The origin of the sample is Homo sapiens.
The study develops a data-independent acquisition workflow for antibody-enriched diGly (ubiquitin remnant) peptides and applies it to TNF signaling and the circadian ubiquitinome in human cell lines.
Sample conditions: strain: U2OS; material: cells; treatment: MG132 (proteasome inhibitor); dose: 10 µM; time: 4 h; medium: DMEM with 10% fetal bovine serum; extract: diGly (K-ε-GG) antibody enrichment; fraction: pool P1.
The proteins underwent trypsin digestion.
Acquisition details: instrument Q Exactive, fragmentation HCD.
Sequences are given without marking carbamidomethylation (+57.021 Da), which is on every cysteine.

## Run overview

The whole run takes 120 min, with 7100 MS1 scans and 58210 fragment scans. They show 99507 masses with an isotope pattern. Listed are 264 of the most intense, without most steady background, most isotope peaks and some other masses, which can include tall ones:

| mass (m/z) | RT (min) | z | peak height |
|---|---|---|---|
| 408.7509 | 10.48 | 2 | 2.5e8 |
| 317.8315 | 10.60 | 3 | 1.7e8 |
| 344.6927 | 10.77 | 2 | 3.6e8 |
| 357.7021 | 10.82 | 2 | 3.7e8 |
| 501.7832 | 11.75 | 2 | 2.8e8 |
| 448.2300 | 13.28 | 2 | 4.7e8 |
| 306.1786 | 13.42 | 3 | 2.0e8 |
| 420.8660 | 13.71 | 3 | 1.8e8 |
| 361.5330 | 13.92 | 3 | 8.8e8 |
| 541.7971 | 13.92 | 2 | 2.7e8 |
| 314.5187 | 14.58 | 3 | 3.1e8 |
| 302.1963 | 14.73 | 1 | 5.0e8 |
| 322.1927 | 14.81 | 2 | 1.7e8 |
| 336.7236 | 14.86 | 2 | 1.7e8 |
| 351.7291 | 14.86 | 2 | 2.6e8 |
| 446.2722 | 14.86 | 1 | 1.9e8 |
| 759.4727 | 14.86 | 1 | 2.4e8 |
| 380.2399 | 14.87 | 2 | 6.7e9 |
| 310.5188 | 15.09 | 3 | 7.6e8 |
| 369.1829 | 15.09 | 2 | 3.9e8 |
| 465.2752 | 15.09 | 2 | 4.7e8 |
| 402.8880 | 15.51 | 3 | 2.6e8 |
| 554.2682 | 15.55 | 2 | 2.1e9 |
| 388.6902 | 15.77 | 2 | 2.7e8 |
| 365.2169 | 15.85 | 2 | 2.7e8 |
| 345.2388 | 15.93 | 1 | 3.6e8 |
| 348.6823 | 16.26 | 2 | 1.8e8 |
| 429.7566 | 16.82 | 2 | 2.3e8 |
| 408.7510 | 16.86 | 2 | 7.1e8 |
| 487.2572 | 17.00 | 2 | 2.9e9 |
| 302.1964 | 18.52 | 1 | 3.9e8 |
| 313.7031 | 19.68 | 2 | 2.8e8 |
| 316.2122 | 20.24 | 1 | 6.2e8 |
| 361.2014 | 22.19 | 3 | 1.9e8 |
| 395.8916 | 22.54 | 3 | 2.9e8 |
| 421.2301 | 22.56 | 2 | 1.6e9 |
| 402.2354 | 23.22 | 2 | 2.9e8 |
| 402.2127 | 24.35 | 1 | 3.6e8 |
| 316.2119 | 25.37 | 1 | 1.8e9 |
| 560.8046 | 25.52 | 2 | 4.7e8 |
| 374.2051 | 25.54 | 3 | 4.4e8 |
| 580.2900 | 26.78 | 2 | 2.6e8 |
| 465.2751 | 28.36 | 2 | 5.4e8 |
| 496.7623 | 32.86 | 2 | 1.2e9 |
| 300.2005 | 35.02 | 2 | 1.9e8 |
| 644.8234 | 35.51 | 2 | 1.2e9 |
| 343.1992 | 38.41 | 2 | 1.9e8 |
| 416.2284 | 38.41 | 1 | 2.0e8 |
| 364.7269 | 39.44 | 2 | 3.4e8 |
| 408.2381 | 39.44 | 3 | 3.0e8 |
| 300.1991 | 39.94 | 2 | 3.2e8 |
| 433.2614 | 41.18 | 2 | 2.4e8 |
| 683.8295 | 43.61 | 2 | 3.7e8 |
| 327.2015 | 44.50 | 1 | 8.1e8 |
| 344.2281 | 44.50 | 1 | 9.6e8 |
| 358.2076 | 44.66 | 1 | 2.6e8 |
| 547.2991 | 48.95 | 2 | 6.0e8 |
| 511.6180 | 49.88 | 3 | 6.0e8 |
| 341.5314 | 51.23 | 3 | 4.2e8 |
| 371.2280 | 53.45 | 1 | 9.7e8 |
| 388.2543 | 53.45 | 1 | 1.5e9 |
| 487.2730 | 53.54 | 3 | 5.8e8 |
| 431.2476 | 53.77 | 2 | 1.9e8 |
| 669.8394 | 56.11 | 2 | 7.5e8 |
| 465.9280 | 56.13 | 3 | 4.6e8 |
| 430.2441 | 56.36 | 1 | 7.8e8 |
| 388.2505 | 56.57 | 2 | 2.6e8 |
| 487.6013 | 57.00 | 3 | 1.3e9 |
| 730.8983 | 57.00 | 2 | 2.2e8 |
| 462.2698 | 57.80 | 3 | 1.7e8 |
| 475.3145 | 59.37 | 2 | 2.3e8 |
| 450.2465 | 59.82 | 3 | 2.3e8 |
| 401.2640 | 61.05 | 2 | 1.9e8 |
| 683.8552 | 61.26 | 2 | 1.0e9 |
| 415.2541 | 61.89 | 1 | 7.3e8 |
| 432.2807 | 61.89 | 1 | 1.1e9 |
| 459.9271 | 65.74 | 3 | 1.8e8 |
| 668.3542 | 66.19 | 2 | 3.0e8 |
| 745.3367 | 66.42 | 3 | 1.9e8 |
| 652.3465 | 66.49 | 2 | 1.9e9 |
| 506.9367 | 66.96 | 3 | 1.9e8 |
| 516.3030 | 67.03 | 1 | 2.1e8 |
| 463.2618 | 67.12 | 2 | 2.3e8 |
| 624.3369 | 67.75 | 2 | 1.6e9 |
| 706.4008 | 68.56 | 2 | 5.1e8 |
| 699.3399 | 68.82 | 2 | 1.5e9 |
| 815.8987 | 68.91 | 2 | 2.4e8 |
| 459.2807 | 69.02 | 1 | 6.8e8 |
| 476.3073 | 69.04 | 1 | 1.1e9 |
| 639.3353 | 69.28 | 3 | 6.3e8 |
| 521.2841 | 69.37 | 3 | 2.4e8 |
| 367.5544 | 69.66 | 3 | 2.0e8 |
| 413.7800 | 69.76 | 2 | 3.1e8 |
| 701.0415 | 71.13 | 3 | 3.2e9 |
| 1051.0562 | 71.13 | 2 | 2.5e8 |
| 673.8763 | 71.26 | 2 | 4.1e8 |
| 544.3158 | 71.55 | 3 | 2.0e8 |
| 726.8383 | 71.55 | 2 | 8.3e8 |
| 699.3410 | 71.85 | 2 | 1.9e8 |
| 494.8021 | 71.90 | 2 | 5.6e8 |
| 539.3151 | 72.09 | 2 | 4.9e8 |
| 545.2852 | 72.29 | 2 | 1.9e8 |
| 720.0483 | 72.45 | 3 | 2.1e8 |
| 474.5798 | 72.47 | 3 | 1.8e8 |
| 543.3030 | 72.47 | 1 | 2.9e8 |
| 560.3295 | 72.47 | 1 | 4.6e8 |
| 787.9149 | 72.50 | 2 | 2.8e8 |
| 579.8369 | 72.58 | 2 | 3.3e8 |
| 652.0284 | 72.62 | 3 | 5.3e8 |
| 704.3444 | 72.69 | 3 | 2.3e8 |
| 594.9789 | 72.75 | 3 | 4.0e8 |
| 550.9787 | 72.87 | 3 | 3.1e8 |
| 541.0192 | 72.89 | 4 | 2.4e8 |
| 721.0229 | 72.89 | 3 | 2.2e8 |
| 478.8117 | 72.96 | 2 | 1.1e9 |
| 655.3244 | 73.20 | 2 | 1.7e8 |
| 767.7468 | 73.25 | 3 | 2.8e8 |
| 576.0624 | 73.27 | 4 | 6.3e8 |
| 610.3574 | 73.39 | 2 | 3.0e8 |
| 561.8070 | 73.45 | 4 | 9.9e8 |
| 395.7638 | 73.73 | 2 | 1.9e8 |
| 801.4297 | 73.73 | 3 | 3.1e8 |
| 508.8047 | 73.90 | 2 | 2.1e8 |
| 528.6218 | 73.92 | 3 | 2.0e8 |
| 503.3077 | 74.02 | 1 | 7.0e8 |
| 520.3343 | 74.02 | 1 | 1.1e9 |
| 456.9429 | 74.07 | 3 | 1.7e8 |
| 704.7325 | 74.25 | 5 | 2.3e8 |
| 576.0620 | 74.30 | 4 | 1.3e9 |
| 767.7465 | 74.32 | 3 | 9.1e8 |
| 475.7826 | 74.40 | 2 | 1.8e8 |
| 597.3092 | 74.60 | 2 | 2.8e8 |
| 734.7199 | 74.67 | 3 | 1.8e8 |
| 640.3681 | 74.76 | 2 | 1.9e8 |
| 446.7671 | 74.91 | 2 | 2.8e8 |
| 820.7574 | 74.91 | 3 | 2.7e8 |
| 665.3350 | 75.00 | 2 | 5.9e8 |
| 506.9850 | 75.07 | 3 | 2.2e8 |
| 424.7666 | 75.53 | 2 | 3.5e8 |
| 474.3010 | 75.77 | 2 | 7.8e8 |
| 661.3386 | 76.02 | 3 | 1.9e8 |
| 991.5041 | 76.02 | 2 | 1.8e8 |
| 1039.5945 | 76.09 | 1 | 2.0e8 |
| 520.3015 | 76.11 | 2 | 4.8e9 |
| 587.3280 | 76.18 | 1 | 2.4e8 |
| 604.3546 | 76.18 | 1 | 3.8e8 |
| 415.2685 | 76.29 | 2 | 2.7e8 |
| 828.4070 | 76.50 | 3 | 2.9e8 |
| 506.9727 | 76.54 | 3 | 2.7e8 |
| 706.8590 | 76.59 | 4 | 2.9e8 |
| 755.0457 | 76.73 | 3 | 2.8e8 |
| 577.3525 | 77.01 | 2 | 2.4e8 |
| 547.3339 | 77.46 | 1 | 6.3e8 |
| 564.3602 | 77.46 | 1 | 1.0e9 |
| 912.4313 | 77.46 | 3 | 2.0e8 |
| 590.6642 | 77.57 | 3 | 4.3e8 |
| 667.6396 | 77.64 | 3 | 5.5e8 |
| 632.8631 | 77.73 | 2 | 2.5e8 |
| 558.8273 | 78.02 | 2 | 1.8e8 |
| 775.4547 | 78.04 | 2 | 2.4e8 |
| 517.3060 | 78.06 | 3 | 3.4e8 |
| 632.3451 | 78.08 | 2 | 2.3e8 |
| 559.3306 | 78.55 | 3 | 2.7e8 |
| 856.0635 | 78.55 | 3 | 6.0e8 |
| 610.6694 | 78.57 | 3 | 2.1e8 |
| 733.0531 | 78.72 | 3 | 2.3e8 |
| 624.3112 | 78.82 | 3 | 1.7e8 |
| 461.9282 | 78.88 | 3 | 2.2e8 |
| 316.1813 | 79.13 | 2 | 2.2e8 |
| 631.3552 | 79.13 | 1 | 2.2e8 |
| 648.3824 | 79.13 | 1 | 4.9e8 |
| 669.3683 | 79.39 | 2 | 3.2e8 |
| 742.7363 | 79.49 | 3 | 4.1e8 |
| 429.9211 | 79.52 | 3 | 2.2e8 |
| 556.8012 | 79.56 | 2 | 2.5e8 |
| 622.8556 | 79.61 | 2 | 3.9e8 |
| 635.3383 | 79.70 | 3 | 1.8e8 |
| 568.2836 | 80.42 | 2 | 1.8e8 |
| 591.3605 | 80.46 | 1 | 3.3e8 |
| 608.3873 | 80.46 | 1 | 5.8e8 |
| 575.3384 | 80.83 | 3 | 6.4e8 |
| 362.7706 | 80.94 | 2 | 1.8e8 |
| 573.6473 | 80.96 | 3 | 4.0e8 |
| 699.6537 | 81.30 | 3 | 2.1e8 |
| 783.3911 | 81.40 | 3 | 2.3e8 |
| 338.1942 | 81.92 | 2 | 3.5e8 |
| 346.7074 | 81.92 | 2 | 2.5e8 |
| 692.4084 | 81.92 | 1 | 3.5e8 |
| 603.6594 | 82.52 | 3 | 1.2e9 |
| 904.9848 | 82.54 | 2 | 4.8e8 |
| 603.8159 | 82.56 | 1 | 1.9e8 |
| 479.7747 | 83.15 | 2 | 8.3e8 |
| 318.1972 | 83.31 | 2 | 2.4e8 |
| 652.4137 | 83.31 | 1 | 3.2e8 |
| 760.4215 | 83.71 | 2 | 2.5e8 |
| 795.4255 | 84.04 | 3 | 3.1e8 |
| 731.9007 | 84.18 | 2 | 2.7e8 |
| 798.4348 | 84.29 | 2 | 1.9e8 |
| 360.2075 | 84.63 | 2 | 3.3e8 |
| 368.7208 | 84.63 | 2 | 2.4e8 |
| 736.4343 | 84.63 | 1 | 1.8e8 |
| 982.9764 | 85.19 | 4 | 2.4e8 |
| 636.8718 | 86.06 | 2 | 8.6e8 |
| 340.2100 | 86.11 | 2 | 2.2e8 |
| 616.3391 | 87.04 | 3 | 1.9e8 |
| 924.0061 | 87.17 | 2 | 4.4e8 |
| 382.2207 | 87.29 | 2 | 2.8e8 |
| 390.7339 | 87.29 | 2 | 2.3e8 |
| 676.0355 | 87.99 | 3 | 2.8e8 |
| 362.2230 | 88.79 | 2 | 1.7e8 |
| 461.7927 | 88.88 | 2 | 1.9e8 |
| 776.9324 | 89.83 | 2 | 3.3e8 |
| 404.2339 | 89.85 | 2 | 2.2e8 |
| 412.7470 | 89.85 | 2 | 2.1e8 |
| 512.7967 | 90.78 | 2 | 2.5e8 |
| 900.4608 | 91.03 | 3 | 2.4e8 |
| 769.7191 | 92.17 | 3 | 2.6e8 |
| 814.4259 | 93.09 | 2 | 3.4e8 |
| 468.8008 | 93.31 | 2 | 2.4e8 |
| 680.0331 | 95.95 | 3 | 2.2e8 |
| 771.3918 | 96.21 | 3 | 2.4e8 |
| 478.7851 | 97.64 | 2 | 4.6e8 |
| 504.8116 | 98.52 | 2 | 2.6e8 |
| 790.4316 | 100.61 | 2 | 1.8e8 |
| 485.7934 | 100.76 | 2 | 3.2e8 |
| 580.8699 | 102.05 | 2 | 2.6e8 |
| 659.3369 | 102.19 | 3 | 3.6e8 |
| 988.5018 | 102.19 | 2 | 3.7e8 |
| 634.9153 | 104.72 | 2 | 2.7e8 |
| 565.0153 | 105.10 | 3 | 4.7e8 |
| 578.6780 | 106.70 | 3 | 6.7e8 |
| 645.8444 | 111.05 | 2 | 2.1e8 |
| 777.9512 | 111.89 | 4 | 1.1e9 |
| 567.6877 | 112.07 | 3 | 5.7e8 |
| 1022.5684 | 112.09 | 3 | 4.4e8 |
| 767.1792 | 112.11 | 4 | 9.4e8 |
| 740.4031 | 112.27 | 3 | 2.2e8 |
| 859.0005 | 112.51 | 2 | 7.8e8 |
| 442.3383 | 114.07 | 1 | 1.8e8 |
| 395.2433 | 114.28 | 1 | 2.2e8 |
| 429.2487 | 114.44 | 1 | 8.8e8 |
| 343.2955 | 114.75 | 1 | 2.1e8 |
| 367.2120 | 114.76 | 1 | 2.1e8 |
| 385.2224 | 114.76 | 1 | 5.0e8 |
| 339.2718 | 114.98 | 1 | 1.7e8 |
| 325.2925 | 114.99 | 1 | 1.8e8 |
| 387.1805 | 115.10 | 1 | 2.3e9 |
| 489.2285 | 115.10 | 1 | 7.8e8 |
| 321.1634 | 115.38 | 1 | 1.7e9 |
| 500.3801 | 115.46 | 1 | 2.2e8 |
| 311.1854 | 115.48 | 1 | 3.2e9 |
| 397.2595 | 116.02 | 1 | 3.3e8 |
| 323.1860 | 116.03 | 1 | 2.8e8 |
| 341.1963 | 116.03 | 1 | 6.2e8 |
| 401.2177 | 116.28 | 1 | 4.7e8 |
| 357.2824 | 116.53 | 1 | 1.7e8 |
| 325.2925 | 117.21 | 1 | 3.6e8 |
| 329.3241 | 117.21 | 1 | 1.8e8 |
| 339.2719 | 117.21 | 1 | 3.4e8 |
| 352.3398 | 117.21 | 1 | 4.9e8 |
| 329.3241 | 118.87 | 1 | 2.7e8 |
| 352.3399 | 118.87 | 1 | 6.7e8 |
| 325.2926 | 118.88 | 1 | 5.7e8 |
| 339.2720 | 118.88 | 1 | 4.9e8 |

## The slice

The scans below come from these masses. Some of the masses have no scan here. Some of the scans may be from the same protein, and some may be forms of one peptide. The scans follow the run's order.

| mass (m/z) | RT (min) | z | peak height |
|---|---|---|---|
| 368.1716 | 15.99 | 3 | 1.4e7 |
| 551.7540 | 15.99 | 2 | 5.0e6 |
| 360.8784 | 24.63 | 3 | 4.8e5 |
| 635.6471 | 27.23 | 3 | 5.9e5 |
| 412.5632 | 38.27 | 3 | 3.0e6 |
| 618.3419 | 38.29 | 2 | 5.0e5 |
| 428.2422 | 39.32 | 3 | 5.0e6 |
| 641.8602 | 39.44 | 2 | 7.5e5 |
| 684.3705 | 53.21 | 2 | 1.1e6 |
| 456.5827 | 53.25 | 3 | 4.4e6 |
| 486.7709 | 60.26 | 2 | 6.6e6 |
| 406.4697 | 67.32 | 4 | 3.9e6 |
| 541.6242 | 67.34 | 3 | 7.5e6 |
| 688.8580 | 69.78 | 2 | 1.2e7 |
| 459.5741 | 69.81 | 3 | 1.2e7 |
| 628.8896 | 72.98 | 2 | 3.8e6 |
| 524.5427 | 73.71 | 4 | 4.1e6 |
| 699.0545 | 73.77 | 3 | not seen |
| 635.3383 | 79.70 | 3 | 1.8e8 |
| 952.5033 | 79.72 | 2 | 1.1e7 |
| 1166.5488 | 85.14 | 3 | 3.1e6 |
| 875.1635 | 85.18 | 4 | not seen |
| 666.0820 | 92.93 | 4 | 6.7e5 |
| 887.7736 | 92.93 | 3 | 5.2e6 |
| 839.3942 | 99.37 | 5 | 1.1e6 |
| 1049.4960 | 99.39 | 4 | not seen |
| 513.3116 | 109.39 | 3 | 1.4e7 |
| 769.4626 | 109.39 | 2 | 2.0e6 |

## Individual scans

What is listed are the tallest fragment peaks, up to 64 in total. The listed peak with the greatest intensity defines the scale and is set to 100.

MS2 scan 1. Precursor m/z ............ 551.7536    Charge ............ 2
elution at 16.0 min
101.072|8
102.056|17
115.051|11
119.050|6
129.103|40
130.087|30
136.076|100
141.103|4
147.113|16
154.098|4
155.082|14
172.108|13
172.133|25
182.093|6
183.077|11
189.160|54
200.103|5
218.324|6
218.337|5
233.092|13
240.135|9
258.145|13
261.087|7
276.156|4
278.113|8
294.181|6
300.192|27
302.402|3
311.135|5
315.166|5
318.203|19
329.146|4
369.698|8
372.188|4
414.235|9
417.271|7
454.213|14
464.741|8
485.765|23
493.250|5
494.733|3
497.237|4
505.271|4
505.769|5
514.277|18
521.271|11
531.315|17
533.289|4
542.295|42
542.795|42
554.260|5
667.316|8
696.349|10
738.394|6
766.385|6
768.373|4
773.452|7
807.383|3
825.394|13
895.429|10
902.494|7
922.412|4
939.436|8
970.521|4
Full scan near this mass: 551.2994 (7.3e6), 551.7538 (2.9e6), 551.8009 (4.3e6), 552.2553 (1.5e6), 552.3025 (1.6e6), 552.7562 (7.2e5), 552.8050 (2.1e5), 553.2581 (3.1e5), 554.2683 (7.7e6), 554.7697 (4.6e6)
Candidate: YNEK[GG]CFK (confidence 99%)
Protein: Kelch-like protein 24 (KLHL24, Q6TFL4)
Fragment matches:
147.11	y1
294.18	y2
454.21	y3
696.35	y4
825.39	y5
939.44	y6
278.11	b2
129.10	y1-18
130.09	y1-17
807.38	y5-18
922.41	y6-17
261.09	b2-17
102.06	imm(E)
136.08	imm(Y)

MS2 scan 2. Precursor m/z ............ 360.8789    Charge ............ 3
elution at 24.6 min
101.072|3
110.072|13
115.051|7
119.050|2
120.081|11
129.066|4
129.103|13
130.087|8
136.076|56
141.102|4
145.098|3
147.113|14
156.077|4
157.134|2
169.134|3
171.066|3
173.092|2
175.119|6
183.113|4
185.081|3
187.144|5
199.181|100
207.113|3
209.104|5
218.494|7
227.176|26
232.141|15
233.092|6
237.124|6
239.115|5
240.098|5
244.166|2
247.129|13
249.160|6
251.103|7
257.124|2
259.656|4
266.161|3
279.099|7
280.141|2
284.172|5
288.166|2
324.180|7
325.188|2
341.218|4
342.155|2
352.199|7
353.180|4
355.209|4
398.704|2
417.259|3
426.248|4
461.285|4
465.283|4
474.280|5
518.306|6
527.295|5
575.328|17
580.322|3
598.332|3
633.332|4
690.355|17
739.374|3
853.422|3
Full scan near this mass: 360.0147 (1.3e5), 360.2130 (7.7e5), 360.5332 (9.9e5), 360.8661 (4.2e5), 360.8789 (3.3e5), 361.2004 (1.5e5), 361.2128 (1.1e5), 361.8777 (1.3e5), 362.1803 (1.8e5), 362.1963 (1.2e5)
Candidate: QQLLATAAHK (confidence 99%)
Protein: ATP-dependent DNA helicase Q5 (RECQL5, O94762)
Fragment matches:
147.11	y1
284.17	y2
355.21	y3
426.25	y4
527.30	y5
598.33	y6
257.12	b2
129.10	y1-18
130.09	y1-17
266.16	y2-18
580.32	y6-18
239.12	b2-18
240.10	b2-17
352.20	b3-18
353.18	b3-17
465.28	b4-18
101.07	a1
110.07	imm(H)

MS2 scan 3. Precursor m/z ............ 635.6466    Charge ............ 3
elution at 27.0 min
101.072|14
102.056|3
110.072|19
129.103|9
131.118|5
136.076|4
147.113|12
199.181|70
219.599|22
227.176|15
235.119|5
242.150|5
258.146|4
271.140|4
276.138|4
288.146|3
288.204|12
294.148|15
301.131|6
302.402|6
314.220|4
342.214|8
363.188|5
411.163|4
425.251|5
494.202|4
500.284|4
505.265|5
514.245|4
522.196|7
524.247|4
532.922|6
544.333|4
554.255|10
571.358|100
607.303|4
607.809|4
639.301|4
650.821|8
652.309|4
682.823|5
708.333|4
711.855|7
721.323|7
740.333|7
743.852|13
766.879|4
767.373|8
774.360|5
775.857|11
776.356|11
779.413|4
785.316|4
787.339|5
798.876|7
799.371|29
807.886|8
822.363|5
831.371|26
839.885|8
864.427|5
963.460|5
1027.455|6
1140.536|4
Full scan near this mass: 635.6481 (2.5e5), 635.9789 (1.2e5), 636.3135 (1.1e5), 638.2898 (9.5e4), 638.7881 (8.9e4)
Candidate: LLQADSHIK[GG]M[Oxidation]QM[Oxidation]SEK (confidence 99%)
Protein: Probable E3 ubiquitin-protein ligase HERC6 (HERC6, Q8IVU3)
Fragment matches:
147.11	y1
363.19	y3
785.32	y6
1027.46	y7
1140.54	y8
639.30	y9^2+
682.82	y10^2+
740.33	y11^2+
775.86	y12^2+
839.89	y13^2+
227.18	b2
129.10	y1-18
258.15	y2-18
721.32	y6-64
963.46	y7-64
607.30	y9-64^2+
650.82	y10-64^2+
708.33	y11-64^2+
743.85	y12-64^2+
807.89	y13-64^2+
831.37	y13-17^2+
199.18	a2
411.16	internal ADSH
101.07	imm(Q)
102.06	imm(E)
110.07	imm(H)
607.81	y9-64^2+ isotope
776.36	y12^2+ isotope

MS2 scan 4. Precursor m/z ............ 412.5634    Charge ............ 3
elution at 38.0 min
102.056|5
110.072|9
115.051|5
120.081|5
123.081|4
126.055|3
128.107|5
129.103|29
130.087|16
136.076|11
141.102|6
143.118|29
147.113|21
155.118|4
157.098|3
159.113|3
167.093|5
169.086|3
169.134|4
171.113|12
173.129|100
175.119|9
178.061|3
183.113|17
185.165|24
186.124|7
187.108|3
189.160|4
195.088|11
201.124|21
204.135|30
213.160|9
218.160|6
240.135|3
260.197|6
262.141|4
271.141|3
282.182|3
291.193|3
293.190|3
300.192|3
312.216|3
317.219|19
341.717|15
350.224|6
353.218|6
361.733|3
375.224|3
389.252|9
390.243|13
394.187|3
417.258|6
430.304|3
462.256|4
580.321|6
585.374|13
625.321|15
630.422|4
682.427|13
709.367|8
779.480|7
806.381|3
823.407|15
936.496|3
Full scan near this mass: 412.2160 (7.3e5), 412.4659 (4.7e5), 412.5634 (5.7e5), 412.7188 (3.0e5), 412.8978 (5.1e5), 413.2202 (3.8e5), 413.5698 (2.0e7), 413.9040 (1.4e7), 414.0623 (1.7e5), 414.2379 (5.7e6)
Candidate: SIVLNEYK[GG]R (confidence 99%)
Protein: Polyribonucleotide nucleotidyltransferase 1, mitochondrial (PNPT1, Q8TCS8)
Fragment matches:
175.12	y1
417.26	y2
580.32	y3
709.37	y4
823.41	y5
936.50	y6
201.12	b2
300.19	b3
806.38	y5-17
183.11	b2-18
282.18	b3-18
173.13	a2
102.06	imm(E)
136.08	imm(Y)

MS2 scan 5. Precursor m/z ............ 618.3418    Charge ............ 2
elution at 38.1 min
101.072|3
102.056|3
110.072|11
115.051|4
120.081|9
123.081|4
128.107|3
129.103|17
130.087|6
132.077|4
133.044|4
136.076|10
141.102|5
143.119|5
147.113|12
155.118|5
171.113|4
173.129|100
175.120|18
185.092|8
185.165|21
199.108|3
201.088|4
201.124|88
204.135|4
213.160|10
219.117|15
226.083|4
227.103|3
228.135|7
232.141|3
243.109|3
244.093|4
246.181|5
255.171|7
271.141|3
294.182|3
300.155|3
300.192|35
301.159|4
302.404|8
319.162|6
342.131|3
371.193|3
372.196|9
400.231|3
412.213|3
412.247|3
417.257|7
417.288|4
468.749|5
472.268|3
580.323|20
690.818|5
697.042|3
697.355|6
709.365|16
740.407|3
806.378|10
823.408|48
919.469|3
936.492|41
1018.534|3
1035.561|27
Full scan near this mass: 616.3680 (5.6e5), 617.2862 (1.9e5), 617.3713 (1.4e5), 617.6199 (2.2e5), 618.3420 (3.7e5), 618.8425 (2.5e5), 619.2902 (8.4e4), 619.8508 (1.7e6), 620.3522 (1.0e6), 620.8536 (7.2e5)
Same neutral mass as scan 4, at another charge and at about the same time. Recurring here: that scan's b2, b3, y1, y2, y3, y4, y5 and y6.
Candidate: SIVLNEYK[GG]R (confidence 99%)
Protein: Polyribonucleotide nucleotidyltransferase 1, mitochondrial (PNPT1, Q8TCS8)
Fragment matches:
175.12	y1
417.26	y2
580.32	y3
709.37	y4
823.41	y5
936.49	y6
468.75	y6^2+
1035.56	y7
201.12	b2
300.19	b3
400.23	y2-17
806.38	y5-17
919.47	y6-17
1018.53	y7-17
173.13	a2
185.17	internal IV-28
213.16	internal IV
226.08	internal NE-18
228.14	internal LN
244.09	internal NE
102.06	imm(E)
136.08	imm(Y)

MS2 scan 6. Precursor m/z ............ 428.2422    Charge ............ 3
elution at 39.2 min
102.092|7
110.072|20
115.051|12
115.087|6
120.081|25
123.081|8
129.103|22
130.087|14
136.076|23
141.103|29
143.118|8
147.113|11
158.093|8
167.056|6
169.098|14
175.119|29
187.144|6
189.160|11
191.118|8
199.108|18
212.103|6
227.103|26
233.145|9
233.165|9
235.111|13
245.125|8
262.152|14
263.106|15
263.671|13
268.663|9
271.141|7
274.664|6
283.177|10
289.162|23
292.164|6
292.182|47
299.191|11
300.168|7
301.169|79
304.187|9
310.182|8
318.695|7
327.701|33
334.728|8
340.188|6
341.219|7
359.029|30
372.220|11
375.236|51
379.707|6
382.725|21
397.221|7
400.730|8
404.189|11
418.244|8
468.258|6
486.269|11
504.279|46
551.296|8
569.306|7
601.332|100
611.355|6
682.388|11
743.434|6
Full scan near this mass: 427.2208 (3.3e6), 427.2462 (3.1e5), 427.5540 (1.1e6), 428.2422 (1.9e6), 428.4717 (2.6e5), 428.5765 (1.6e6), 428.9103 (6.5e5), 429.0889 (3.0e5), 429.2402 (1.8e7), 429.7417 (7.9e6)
Candidate: APGK[GG]TLPEISR (confidence 99%)
Protein: Probable E3 ubiquitin-protein ligase HERC6 (HERC6, Q8IVU3)
Fragment matches:
175.12	y1
262.15	y2
375.24	y3
504.28	y4
601.33	y5
301.17	y5^2+
169.10	b2
468.26	b4
569.31	b5
682.39	b6
158.09	y1-17
245.13	y2-17
486.27	y4-18
292.16	y5-18^2+
551.30	b5-18
141.10	a2
199.11	internal PE-28
227.10	internal PE
300.17	internal GK[GG]
340.19	internal LPE
397.22	internal PGK[GG]
611.36	internal PGK[GG]TL

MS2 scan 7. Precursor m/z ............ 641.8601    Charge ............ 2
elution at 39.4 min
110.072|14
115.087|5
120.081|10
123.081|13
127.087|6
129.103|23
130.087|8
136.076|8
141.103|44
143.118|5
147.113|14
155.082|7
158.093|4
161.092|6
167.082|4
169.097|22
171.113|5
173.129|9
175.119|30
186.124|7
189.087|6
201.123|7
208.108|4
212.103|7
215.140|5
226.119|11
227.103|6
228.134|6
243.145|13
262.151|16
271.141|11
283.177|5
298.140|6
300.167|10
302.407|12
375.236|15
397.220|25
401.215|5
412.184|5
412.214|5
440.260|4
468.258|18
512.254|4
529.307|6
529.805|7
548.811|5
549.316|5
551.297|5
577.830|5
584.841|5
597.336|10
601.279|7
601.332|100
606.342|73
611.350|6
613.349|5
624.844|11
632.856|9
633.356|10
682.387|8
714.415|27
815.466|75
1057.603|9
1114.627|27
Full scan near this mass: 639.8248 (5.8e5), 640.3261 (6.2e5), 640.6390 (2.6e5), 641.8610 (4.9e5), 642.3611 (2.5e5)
The same neutral mass as scan 6, at another charge and at about the same time. The peaks in common include that scan's b2, b4, b6, y1, y2, y3 and y5.
Candidate: APGK[GG]TLPEISR (confidence 99%)
Protein: Probable E3 ubiquitin-protein ligase HERC6 (HERC6, Q8IVU3)
Fragment matches:
175.12	y1
262.15	y2
375.24	y3
601.33	y5
714.42	y6
815.47	y7
1057.60	y8
529.31	y8^2+
1114.63	y9
606.34	y10^2+
169.10	b2
226.12	b3
468.26	b4
682.39	b6
158.09	y1-17
548.81	y9-18^2+
597.34	y10-18^2+
208.11	b3-18
551.30	b5-18
141.10	a2
440.26	a4
632.86	precursor-18^2+
127.09	internal PG-28
155.08	internal PG
173.13	internal IS-28
201.12	internal IS
215.14	internal TL
227.10	internal PE
300.17	internal GK[GG]
397.22	internal PGK[GG]
401.22	internal GK[GG]T
611.35	internal PGK[GG]TL
529.81	y8^2+ isotope
549.32	y9-18^2+ isotope
633.36	precursor-18^2+ isotope

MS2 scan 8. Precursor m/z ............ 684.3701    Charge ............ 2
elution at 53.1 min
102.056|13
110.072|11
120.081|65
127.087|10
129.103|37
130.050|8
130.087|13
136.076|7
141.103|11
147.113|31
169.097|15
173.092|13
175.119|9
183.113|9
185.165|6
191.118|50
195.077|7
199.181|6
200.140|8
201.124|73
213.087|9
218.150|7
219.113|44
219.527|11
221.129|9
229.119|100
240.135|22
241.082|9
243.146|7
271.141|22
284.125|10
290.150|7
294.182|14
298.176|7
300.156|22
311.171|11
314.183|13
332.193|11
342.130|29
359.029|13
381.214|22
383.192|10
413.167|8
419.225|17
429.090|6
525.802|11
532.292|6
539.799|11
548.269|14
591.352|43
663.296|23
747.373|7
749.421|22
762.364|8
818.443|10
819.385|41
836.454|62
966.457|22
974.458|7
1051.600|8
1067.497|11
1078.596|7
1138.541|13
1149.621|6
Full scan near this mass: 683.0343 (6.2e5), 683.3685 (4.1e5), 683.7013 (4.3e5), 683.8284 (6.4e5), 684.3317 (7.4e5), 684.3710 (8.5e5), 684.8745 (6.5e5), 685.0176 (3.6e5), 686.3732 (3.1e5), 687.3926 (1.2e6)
Candidate: AFAK[GG]SGTPLSFK (confidence 99%)
Protein: Protein NYNRIN (NYNRIN, Q9P2P1)
Fragment matches:
147.11	y1
294.18	y2
381.21	y3
591.35	y5
749.42	y7
836.45	y8
1078.60	y9
539.80	y9^2+
1149.62	y10
219.11	b2
290.15	b3
532.29	b4
129.10	y1-18
130.09	y1-17
818.44	y8-18
191.12	a2
298.18	internal PLS
120.08	imm(F)

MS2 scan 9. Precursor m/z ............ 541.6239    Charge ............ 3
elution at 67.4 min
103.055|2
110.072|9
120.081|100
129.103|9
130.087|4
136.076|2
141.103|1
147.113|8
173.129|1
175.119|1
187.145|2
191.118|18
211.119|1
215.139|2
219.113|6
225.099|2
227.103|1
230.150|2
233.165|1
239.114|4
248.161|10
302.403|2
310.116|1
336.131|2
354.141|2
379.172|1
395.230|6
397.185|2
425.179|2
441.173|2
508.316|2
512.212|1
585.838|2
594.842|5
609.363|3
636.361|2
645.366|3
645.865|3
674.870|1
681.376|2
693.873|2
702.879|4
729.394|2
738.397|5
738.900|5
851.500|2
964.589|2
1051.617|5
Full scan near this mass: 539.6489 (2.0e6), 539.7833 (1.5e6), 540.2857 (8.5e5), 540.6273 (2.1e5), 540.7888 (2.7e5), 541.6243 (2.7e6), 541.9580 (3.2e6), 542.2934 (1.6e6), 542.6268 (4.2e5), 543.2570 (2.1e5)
Candidate: FADTHSLK[GG]TLFTK (confidence 99%)
Protein: Kelch-like protein 24 (KLHL24, Q6TFL4)
Fragment matches:
147.11	y1
248.16	y2
395.23	y3
508.32	y4
609.36	y5
851.50	y6
964.59	y7
1051.62	y8
594.84	y9^2+
645.37	y10^2+
702.88	y11^2+
738.40	y12^2+
219.11	b2
129.10	y1-18
130.09	y1-17
230.15	y2-18
585.84	y9-18^2+
636.36	y10-18^2+
693.87	y11-18^2+
729.39	y12-18^2+
191.12	a2
187.15	internal TL-28
211.12	internal TH-28
215.14	internal TL
225.10	internal HS
239.11	internal TH
336.13	internal DTH-18
354.14	internal DTH
425.18	internal ADTH
441.17	internal DTHS
110.07	imm(H)
120.08	imm(F)
645.87	y10^2+ isotope
738.90	y12^2+ isotope

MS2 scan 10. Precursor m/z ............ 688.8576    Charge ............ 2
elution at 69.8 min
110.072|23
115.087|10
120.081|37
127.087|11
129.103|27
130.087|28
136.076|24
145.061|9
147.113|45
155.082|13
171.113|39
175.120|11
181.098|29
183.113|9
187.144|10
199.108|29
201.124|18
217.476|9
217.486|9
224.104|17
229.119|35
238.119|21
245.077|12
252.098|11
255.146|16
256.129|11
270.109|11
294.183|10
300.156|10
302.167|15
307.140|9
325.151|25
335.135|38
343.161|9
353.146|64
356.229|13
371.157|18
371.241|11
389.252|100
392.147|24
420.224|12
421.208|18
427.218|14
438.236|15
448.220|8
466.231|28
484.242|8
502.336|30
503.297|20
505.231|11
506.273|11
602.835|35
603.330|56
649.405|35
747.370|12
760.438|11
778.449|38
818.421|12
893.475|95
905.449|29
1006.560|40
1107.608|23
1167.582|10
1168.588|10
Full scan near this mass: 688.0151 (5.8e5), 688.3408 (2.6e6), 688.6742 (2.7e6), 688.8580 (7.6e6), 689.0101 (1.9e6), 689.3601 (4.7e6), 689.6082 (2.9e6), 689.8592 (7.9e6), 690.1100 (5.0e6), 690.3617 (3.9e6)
Candidate: DGPTLDEFLK[GG]K (confidence 99%)
Protein: Protein NYNRIN (NYNRIN, Q9P2P1)
Fragment matches:
147.11	y1
389.25	y2
502.34	y3
649.41	y4
778.45	y5
893.48	y6
1006.56	y7
1107.61	y8
602.84	y9^2+
270.11	b3
371.16	b4
484.24	b5
129.10	y1-18
130.09	y1-17
371.24	y2-18
760.44	y5-18
438.24	y6-18^2+
252.10	b3-18
353.15	b4-18
466.23	b5-18
145.06	a2
343.16	a4
127.09	internal GP-28
155.08	internal GP
171.11	internal PT-28
181.10	internal PT-18
199.11	internal PT
201.12	internal LD-28
229.12	internal LD
238.12	internal GPT-18
245.08	internal DE
256.13	internal GPT
356.23	internal LK[GG]
392.15	internal DEF
427.22	internal PTLD
503.30	internal FLK[GG]
505.23	internal LDEF
120.08	imm(F)

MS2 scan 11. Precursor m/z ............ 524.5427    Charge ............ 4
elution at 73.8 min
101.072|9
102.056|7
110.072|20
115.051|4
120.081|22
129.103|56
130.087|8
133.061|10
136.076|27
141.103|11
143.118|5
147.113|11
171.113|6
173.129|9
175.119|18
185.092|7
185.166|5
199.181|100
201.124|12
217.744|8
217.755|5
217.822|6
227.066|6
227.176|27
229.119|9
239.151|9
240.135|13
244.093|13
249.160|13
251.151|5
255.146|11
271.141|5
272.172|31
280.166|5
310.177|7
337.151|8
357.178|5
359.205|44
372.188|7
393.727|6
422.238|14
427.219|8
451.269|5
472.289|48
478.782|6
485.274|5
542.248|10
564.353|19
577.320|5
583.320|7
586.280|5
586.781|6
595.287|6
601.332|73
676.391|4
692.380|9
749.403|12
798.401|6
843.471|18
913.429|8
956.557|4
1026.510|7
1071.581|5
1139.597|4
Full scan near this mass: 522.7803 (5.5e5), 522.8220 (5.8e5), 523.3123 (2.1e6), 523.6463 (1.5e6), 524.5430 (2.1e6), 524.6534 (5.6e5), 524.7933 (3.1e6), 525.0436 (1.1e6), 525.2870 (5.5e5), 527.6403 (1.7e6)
Candidate: LLDQKPSLEDLK[GG]ELSPR (confidence 99%)
Protein: Probable E3 ubiquitin-protein ligase HERC6 (HERC6, Q8IVU3)
Fragment matches:
175.12	y1
272.17	y2
359.21	y3
472.29	y4
601.33	y5
843.47	y6
422.24	y6^2+
956.56	y7
478.78	y7^2+
1071.58	y8
749.40	y12^2+
227.18	b2
1139.60	b10
255.15	y2-17
583.32	y5-18
199.18	a2
173.13	internal SL-28
185.09	internal PS
201.12	internal SL
229.12	internal LD
244.09	internal DQ
357.18	internal LDQ
372.19	internal K[GG]E
427.22	internal PSLE
485.27	internal LK[GG]E
542.25	internal PSLED
101.07	imm(Q)
102.06	imm(E)

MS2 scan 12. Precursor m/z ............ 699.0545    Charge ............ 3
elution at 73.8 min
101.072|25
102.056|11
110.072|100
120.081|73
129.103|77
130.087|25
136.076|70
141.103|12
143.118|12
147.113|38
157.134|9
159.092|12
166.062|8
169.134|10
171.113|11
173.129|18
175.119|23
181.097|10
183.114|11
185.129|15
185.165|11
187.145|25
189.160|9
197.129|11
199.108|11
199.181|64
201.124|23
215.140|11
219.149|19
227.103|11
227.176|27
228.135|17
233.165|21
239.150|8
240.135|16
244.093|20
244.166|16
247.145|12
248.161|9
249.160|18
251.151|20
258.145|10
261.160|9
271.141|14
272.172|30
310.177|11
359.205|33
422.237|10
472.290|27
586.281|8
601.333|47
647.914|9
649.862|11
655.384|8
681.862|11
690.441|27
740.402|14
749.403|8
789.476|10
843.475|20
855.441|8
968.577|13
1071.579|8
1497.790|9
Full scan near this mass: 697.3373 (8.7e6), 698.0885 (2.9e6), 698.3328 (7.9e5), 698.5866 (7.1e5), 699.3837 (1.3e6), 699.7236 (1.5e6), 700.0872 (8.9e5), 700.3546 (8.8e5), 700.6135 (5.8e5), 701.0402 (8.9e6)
Same neutral mass as scan 11, at another charge and at about the same time. Shared peaks include that scan's y2, y3, y4, y5, y6, y6^2+, y8 and y12^2+.
Candidate: LLDQKPSLEDLK[GG]ELSPR (confidence 99%)
Protein: Probable E3 ubiquitin-protein ligase HERC6 (HERC6, Q8IVU3)
Fragment matches:
175.12	y1
272.17	y2
359.21	y3
472.29	y4
601.33	y5
843.48	y6
422.24	y6^2+
1071.58	y8
1497.79	y12
749.40	y12^2+
227.18	b2
228.14	y4-17^2+
740.40	y12-18^2+
199.18	a2
101.07	imm(Q)
102.06	imm(E)

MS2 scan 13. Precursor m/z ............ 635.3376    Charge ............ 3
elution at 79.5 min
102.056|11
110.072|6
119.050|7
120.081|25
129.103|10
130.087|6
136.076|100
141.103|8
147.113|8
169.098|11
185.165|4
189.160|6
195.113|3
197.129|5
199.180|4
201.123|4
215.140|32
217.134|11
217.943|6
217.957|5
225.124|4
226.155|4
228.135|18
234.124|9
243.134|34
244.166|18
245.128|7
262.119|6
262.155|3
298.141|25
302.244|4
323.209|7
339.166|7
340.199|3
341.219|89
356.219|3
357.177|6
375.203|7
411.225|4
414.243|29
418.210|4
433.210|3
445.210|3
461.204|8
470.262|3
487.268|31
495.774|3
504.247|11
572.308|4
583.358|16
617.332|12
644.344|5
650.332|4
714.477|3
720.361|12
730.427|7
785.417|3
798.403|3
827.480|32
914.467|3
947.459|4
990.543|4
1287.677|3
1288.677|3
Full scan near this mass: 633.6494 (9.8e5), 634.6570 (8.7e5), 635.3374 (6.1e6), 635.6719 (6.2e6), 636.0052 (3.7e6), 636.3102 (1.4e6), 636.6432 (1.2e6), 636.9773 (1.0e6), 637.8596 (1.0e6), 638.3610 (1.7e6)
Candidate: IEINFPAEYPFK[GG]PPK (confidence 99%)
Protein: Ubiquitin-conjugating enzyme E2 L3 (UBE2L3, P68036)
Fragment matches:
147.11	y1
244.17	y2
341.22	y3
583.36	y4
730.43	y5
827.48	y6
414.24	y6^2+
990.54	y7
495.77	y7^2+
1287.68	y10
644.34	y10^2+
243.13	b2
356.22	b3
470.26	b4
617.33	b5
785.42	b7
914.47	b8
129.10	y1-18
130.09	y1-17
226.16	y2-18
323.21	y3-18
225.12	b2-18
215.14	a2
141.10	internal PA-28
169.10	internal PA
195.11	internal PP
217.13	internal FP-28
228.14	internal IN
234.12	internal NF-28
245.13	internal FP
262.12	internal NF
298.14	internal PAE
339.17	internal EIN-18
340.20	internal K[GG]P
357.18	internal EIN
375.20	internal INF
445.21	internal FPAE
461.20	internal PAEY
487.27	internal PFK[GG]
504.25	internal EINF
650.33	internal YPFK[GG]
102.06	imm(E)
120.08	imm(F)
136.08	imm(Y)
1288.68	y10 isotope

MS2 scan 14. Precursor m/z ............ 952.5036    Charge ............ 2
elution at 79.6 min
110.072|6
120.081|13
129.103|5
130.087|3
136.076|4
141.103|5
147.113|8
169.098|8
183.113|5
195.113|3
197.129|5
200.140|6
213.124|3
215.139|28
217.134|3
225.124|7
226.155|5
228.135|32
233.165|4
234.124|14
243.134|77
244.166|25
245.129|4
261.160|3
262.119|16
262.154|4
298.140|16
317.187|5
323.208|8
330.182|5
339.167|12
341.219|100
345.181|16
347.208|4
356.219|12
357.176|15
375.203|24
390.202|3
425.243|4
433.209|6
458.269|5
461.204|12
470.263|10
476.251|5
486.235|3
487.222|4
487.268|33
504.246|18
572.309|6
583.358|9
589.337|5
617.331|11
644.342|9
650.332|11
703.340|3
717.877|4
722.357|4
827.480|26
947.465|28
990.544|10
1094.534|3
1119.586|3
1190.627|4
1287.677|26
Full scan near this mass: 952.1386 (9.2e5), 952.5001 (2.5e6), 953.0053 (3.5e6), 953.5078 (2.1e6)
The same neutral mass as scan 13, at another charge and at about the same time. Recurring here: scan 13's y1, y2, y3, y4, y6, y7, y10 and y10^2+.
Candidate: IEINFPAEYPFK[GG]PPK (confidence 99%)
Protein: Ubiquitin-conjugating enzyme E2 L3 (UBE2L3, P68036)
Fragment matches:
147.11	y1
244.17	y2
341.22	y3
583.36	y4
827.48	y6
990.54	y7
1119.59	y8
1190.63	y9
1287.68	y10
644.34	y10^2+
717.88	y11^2+
243.13	b2
356.22	b3
470.26	b4
617.33	b5
129.10	y1-18
130.09	y1-17
226.16	y2-18
323.21	y3-18
225.12	b2-18
215.14	a2
589.34	a5
141.10	internal PA-28
169.10	internal PA
195.11	internal PP
200.14	internal IN-28
217.13	internal FP-28
228.14	internal IN
234.12	internal NF-28
245.13	internal FP
262.12	internal NF
298.14	internal PAE
339.17	internal EIN-18
357.18	internal EIN
375.20	internal INF
461.20	internal PAEY
487.27	internal PFK[GG]
504.25	internal EINF
650.33	internal YPFK[GG]
120.08	imm(F)
136.08	imm(Y)

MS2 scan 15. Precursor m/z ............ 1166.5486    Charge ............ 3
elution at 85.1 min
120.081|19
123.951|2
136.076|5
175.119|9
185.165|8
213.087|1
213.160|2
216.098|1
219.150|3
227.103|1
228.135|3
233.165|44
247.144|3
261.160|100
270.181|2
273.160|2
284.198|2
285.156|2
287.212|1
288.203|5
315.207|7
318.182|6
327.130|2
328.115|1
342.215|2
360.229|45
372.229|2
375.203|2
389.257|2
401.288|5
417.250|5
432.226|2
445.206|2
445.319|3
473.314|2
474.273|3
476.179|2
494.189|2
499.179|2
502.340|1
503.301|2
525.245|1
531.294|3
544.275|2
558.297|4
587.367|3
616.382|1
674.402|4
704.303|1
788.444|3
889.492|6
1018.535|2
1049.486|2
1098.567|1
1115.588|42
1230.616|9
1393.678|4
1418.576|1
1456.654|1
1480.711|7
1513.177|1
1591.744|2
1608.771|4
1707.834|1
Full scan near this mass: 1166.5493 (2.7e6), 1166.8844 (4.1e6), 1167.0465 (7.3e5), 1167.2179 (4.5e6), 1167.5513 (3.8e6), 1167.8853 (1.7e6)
Candidate: LFVIGGGPDDNTCSDK[GG]VQSYDPETNSWLLR (confidence 99%)
Protein: Kelch-like protein 24 (KLHL24, Q6TFL4)
Fragment matches:
175.12	y1
288.20	y2
401.29	y3
587.37	y4
674.40	y5
788.44	y6
889.49	y7
1018.54	y8
1115.59	y9
558.30	y9^2+
1230.62	y10
1393.68	y11
1480.71	y12
1608.77	y13
1707.83	y14
1513.18	y26^2+
261.16	b2
360.23	b3
473.31	b4
1098.57	y9-17
1591.74	y13-17
342.22	b3-18
233.17	a2
445.32	a4
185.17	internal VI-28
213.09	internal PD
213.16	internal VI
216.10	internal NT
219.15	internal FV-28
227.10	internal PE
228.14	internal VQ
247.14	internal FV
270.18	internal VIG
285.16	internal IGGG
327.13	internal GGPD
328.12	internal PDD
417.25	internal FVIG
445.21	internal SDK[GG]
494.19	internal QSYD
544.28	internal SDK[GG]V
120.08	imm(F)
136.08	imm(Y)

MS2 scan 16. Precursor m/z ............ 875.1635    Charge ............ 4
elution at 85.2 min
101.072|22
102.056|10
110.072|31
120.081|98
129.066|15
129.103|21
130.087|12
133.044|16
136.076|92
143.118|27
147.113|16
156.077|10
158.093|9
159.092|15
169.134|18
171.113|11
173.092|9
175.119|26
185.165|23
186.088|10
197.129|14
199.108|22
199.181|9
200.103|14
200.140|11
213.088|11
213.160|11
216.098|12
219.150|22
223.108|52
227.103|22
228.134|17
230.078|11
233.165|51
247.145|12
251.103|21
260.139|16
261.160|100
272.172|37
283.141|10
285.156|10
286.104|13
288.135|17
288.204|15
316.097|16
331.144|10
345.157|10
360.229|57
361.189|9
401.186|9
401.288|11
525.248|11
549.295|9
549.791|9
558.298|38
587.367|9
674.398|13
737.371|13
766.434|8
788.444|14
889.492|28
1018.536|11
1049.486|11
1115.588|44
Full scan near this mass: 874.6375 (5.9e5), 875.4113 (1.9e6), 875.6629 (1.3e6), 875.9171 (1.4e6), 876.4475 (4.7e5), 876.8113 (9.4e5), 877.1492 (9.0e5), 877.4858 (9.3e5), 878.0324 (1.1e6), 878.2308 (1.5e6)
Same neutral mass as scan 15, at another charge and at about the same time. The peaks in common include that scan's y3, y4, y5, y6, y7, y8, y9 and y9^2+.
Candidate: LFVIGGGPDDNTCSDK[GG]VQSYDPETNSWLLR (confidence 90%)
Protein: Kelch-like protein 24 (KLHL24, Q6TFL4)
Fragment matches:
175.12	y1
288.20	y2
401.29	y3
587.37	y4
674.40	y5
788.44	y6
889.49	y7
1018.54	y8
1115.59	y9
558.30	y9^2+
261.16	b2
360.23	b3
158.09	y1-17
549.30	y9-18^2+
233.17	a2
143.12	internal IG-28
171.11	internal IG
185.17	internal VI-28
199.11	internal PE-28
200.14	internal VQ-28
213.09	internal PD
213.16	internal VI
216.10	internal NT
219.15	internal FV-28
223.11	internal SY-28
227.10	internal PE
228.13	internal VQ
230.08	internal DN
247.15	internal FV
251.10	internal SY
285.16	internal IGGG
101.07	imm(Q)
102.06	imm(E)
120.08	imm(F)
133.04	imm(C(cam))
136.08	imm(Y)
159.09	imm(W)

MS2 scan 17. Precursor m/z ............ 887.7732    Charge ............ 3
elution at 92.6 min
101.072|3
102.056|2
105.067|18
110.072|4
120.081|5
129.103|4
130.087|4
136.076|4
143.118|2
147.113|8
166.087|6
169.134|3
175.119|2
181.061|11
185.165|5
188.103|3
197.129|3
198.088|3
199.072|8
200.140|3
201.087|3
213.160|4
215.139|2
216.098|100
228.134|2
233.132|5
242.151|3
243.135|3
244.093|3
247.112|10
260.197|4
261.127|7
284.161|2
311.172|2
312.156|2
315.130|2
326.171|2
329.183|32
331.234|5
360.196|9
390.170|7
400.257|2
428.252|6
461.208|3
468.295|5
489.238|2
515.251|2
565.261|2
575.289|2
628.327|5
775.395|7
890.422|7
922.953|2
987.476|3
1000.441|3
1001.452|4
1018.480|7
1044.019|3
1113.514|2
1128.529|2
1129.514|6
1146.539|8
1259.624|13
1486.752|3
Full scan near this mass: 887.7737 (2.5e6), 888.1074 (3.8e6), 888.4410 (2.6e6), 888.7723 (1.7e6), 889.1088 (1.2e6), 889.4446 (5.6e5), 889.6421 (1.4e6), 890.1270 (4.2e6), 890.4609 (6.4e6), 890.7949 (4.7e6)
Candidate: SQIVM[Oxidation]LEASAENILQQDFCHAIK (confidence 99%)
Protein: Polyribonucleotide nucleotidyltransferase 1, mitochondrial (PNPT1, Q8TCS8)
Fragment matches:
147.11	y1
260.20	y2
331.23	y3
468.30	y4
628.33	y5
775.40	y6
890.42	y7
1018.48	y8
1146.54	y9
1259.62	y10
1486.75	y12
922.95	y16^2+
987.48	y17^2+
1044.02	y18^2+
216.10	b2
329.18	b3
428.25	b4
575.29	b5
129.10	y1-18
130.09	y1-17
1001.45	y8-17
1128.53	y9-18
1129.51	y9-17
565.26	y9-17^2+
198.09	b2-18
199.07	b2-17
311.17	b3-18
312.16	b3-17
188.10	a2
400.26	a4
185.17	internal IV-28
200.14	internal NI-28
201.09	internal EA
213.16	internal IV
215.14	internal LE-28
228.13	internal NI
233.13	internal M[Oxidation]L-28
242.15	internal QI
243.14	internal LE
244.09	internal EN
247.11	internal VM[Oxidation]
261.13	internal M[Oxidation]L
315.13	internal AEN
360.20	internal IVM[Oxidation]
390.17	internal M[Oxidation]LE
461.21	internal M[Oxidation]LEA
489.24	internal VM[Oxidation]LE
101.07	imm(Q)
102.06	imm(E)
110.07	imm(H)
120.08	imm(F)

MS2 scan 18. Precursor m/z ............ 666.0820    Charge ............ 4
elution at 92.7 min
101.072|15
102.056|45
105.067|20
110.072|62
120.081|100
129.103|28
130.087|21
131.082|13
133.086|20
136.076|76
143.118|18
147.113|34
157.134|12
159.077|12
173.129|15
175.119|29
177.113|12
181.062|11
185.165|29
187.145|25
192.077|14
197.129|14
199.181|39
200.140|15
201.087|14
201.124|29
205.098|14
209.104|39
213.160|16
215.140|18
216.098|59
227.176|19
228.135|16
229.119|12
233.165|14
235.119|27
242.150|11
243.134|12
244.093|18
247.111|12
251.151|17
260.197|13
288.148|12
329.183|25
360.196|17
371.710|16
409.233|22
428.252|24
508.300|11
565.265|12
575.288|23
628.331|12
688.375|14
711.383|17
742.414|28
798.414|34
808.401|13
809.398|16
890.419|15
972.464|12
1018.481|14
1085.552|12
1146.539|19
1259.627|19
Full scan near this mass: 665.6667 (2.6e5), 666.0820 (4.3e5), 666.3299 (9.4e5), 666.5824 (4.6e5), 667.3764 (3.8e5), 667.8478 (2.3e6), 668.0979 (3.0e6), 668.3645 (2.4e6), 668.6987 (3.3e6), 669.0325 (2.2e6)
Same neutral mass as scan 17, at another charge and at about the same time. Recurring here: scan 17's b5, y1, y2, y5, y7, y8, y9 and y10.
Candidate: SQIVM[Oxidation]LEASAENILQQDFCHAIK (confidence 99%)
Protein: Polyribonucleotide nucleotidyltransferase 1, mitochondrial (PNPT1, Q8TCS8)
Fragment matches:
147.11	y1
260.20	y2
628.33	y5
890.42	y7
1018.48	y8
1146.54	y9
1259.63	y10
808.40	y13^2+
216.10	b2
329.18	b3
428.25	b4
575.29	b5
688.38	b6
129.10	y1-18
130.09	y1-17
565.27	y9-17^2+
360.20	internal IVM[Oxidation]
101.07	imm(Q)
102.06	imm(E)
110.07	imm(H)
120.08	imm(F)

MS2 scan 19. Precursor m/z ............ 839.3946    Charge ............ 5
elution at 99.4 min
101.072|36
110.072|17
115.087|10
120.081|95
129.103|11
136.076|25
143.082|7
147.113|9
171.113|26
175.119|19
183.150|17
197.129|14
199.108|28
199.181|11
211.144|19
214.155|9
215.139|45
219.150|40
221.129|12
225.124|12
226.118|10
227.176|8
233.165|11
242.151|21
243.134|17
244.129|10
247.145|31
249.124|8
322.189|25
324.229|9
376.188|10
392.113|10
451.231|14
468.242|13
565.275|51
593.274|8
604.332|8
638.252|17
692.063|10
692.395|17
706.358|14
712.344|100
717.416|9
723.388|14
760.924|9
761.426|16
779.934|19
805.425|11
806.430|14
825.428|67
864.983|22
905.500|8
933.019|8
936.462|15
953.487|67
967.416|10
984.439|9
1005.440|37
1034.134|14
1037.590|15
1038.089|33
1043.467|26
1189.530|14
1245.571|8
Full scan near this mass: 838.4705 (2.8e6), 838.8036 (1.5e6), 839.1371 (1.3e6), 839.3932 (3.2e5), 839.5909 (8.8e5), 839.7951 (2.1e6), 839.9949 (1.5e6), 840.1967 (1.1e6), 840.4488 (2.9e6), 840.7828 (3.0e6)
Candidate: VFEM[Oxidation]DPK[GG]SLTGHEFFDFSSGSSHAENILQIFNEFR (confidence 90%)
Protein: Kelch-like protein 24 (KLHL24, Q6TFL4)
Fragment matches:
175.12	y1
322.19	y2
451.23	y3
226.12	y3^2+
565.28	y4
712.34	y5
825.43	y6
953.49	y7
247.15	b2
376.19	b3
638.25	b5
967.42	b25^3+
1005.44	b26^3+
936.46	y7-17
468.24	y7-18^2+
219.15	a2
197.13	internal LT-18
199.18	internal IL-28
214.16	internal LQ-28
215.14	internal LT
227.18	internal IL
242.15	internal LQ
392.11	internal EM[Oxidation]D
101.07	imm(Q)
110.07	imm(H)
120.08	imm(F)

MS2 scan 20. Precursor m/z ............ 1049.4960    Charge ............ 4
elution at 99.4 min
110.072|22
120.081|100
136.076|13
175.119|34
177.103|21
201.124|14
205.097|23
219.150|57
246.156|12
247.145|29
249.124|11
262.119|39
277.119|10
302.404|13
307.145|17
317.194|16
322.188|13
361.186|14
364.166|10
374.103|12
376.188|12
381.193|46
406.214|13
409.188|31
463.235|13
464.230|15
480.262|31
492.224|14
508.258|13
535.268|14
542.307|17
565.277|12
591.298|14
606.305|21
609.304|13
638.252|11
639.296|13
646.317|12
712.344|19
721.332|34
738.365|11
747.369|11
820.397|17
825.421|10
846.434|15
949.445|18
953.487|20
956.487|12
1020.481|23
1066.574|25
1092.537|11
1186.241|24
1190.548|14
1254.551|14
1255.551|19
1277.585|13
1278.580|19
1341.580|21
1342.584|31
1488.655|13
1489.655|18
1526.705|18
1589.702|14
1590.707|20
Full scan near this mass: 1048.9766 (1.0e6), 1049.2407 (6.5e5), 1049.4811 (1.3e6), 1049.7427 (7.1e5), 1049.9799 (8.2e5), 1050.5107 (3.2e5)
Candidate: VFEM[Oxidation]DPK[GG]SLTGHEFFDFSSGSSHAENILQIFNEFR with an M+2 precursor (confidence 80%) / VFEM[Oxidation]DPK[GG]SLTGHEFFDFSSGSSHAEN[Deamidated]ILQIFNEFR with an M+1 precursor (confidence 10%)
Either deamidation, or the instrument picked a heavier isotope.
Protein: Kelch-like protein 24 (KLHL24, Q6TFL4)
Fragment matches (top candidate):
175.12	y1
322.19	y2
565.28	y4
712.34	y5
825.42	y6
953.49	y7
1066.57	y8
247.15	b2
376.19	b3
638.25	b5
1341.58	b23-18^2+
219.15	a2
110.07	imm(H)
120.08	imm(F)

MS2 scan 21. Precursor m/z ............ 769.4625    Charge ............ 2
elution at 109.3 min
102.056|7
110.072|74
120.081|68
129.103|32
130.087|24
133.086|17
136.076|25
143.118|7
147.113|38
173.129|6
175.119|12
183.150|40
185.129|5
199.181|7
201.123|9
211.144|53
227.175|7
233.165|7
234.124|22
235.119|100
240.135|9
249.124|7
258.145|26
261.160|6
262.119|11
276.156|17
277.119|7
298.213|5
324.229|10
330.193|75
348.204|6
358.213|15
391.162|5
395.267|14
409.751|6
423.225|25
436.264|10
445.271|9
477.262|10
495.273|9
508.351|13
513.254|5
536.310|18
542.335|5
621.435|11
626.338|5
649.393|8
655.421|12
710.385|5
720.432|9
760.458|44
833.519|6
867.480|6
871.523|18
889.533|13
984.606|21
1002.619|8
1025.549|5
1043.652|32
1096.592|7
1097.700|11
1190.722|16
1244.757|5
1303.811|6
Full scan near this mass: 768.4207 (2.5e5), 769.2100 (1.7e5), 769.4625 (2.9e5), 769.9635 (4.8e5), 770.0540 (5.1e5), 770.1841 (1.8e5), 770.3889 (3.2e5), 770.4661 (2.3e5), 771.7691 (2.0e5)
Candidate: HPLFPLLALIFEK (confidence 80%) / HPLFPLLALLFEK (confidence 20%)
These differ only by I and L, which have the same mass.
Protein: Homeobox protein Meis1 (MEIS1, O00470) (or a close relative)
Fragment matches (top candidate):
147.11	y1
276.16	y2
423.23	y3
536.31	y4
649.39	y5
720.43	y6
833.52	y7
1043.65	y9
1190.72	y10
1303.81	y11
235.12	b2
348.20	b3
495.27	b4
409.75	b7^2+
889.53	b8
445.27	b8^2+
1002.62	b9
129.10	y1-18
130.09	y1-17
258.15	y2-18
330.19	b3-18
477.26	b4-18
871.52	b8-18
436.26	b8-18^2+
984.61	b9-18
1097.70	b10-18
1244.76	b11-18
760.46	precursor-18^2+
183.15	internal PL-28
185.13	internal LA
199.18	internal LL-28
211.14	internal PL
227.18	internal LL
233.17	internal LF-28
249.12	internal FE-28
261.16	internal LF
277.12	internal FE
298.21	internal LLA
324.23	internal PLL
358.21	internal PLF
395.27	internal PLLA
508.35	internal PLLAL
621.44	internal PLLALI
102.06	imm(E)
110.07	imm(H)
120.08	imm(F)

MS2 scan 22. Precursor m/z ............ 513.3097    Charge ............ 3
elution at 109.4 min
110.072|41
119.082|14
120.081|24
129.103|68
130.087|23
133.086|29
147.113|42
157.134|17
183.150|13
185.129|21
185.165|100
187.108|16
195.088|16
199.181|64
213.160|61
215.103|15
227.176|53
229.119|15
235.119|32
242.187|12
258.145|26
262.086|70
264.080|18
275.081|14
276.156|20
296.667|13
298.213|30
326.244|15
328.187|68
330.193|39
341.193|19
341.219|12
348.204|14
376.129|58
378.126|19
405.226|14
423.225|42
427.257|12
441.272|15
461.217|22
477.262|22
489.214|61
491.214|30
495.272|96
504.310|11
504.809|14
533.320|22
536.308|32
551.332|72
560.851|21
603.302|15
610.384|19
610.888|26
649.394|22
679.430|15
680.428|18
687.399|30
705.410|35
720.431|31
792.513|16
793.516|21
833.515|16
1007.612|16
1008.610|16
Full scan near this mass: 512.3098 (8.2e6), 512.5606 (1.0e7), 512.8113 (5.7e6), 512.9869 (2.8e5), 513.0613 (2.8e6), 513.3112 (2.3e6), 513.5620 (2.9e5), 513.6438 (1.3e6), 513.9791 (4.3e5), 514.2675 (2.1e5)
Candidate: HPLFPLLALIFEK (confidence 80%) / HPLFPLLALLFEK (confidence 20%)
These differ only by I and L, which have the same mass.
Protein: Homeobox protein Meis1 (MEIS1, O00470) (or a close relative)
Fragment matches (top candidate):
147.11	y1
276.16	y2
423.23	y3
536.31	y4
649.39	y5
720.43	y6
833.52	y7
235.12	b2
348.20	b3
495.27	b4
296.67	b5^2+
705.41	b6
129.10	y1-18
130.09	y1-17
258.15	y2-18
330.19	b3-18
477.26	b4-18
687.40	b6-18
298.21	internal LLA
110.07	imm(H)
120.08	imm(F)
Probable co-eluting peptide: TCNLILIVLDVLKPLGHK (4+, m/z 512.31): b2 262.09, y3 341.19, b3 376.13, b4 489.21, y5 551.33, y6 679.43, y7 792.51

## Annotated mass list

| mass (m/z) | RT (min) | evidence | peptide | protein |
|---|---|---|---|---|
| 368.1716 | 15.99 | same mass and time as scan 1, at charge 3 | YNEK[GG]CFK | KLHL24 |
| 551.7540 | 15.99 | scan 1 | YNEK[GG]CFK | KLHL24 |
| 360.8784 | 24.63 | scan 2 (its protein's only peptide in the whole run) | QQLLATAAHK | RECQL5 (rests on one peptide) |
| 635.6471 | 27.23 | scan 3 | LLQADSHIK[GG]M[Oxidation]QM[Oxidation]SEK | HERC6 |
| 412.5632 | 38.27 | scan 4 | SIVLNEYK[GG]R | PNPT1 |
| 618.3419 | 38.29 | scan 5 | SIVLNEYK[GG]R | PNPT1 |
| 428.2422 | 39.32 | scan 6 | APGK[GG]TLPEISR | HERC6 |
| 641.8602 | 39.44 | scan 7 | APGK[GG]TLPEISR | HERC6 |
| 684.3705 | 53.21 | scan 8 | AFAK[GG]SGTPLSFK | NYNRIN |
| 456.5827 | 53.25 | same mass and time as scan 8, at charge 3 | AFAK[GG]SGTPLSFK | NYNRIN |
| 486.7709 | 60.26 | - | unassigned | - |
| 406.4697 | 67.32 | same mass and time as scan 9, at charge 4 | FADTHSLK[GG]TLFTK | KLHL24 |
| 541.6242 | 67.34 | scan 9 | FADTHSLK[GG]TLFTK | KLHL24 |
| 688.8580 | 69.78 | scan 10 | DGPTLDEFLK[GG]K | NYNRIN |
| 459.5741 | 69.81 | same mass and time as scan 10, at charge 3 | DGPTLDEFLK[GG]K | NYNRIN |
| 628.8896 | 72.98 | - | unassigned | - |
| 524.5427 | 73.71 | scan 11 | LLDQKPSLEDLK[GG]ELSPR | HERC6 |
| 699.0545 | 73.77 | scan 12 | LLDQKPSLEDLK[GG]ELSPR | HERC6 |
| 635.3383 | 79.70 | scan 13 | IEINFPAEYPFK[GG]PPK | UBE2L3 |
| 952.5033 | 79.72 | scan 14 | IEINFPAEYPFK[GG]PPK | UBE2L3 |
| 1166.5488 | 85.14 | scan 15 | LFVIGGGPDDNTCSDK[GG]VQSYDPETNSWLLR | KLHL24 |
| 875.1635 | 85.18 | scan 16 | LFVIGGGPDDNTCSDK[GG]VQSYDPETNSWLLR | KLHL24 |
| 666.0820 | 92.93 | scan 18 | SQIVM[Oxidation]LEASAENILQQDFCHAIK | PNPT1 |
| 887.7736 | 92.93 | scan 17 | SQIVM[Oxidation]LEASAENILQQDFCHAIK | PNPT1 |
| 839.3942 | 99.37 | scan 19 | VFEM[Oxidation]DPK[GG]SLTGHEFFDFSSGSSHAENILQIFNEFR | KLHL24 |
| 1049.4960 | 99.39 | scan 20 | VFEM[Oxidation]DPK[GG]SLTGHEFFDFSSGSSHAENILQIFNEFR with an M+2 precursor (uncertain) | KLHL24 |
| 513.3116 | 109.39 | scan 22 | HPLFPLLALIFEK (I or L uncertain) | MEIS1 (or a close relative) |
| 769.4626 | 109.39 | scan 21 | HPLFPLLALIFEK (I or L uncertain) | MEIS1 (or a close relative) |

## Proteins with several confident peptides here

- Scans 1, 9, 15, 16, 19 and 20: 4 peptides of Kelch-like protein 24 (KLHL24, Q6TFL4). These scans cover residues 26-60, 174-186, 456-485 and 593-599 of its 600 residues.
- Scans 3, 6, 7, 11 and 12: 3 peptides of Probable E3 ubiquitin-protein ligase HERC6 (HERC6, Q8IVU3). These scans cover residues 371-381, 635-649 and 787-803 of its 1022 residues.
- Scans 4, 5, 17 and 18: 2 peptides of Polyribonucleotide nucleotidyltransferase 1, mitochondrial (PNPT1, Q8TCS8). These scans cover residues 224-246 and 350-358 of its 783 residues.
- Scans 8 and 10: 2 peptides of Protein NYNRIN (NYNRIN, Q9P2P1). These scans cover residues 936-946 and 1883-1894 of its 1898 residues.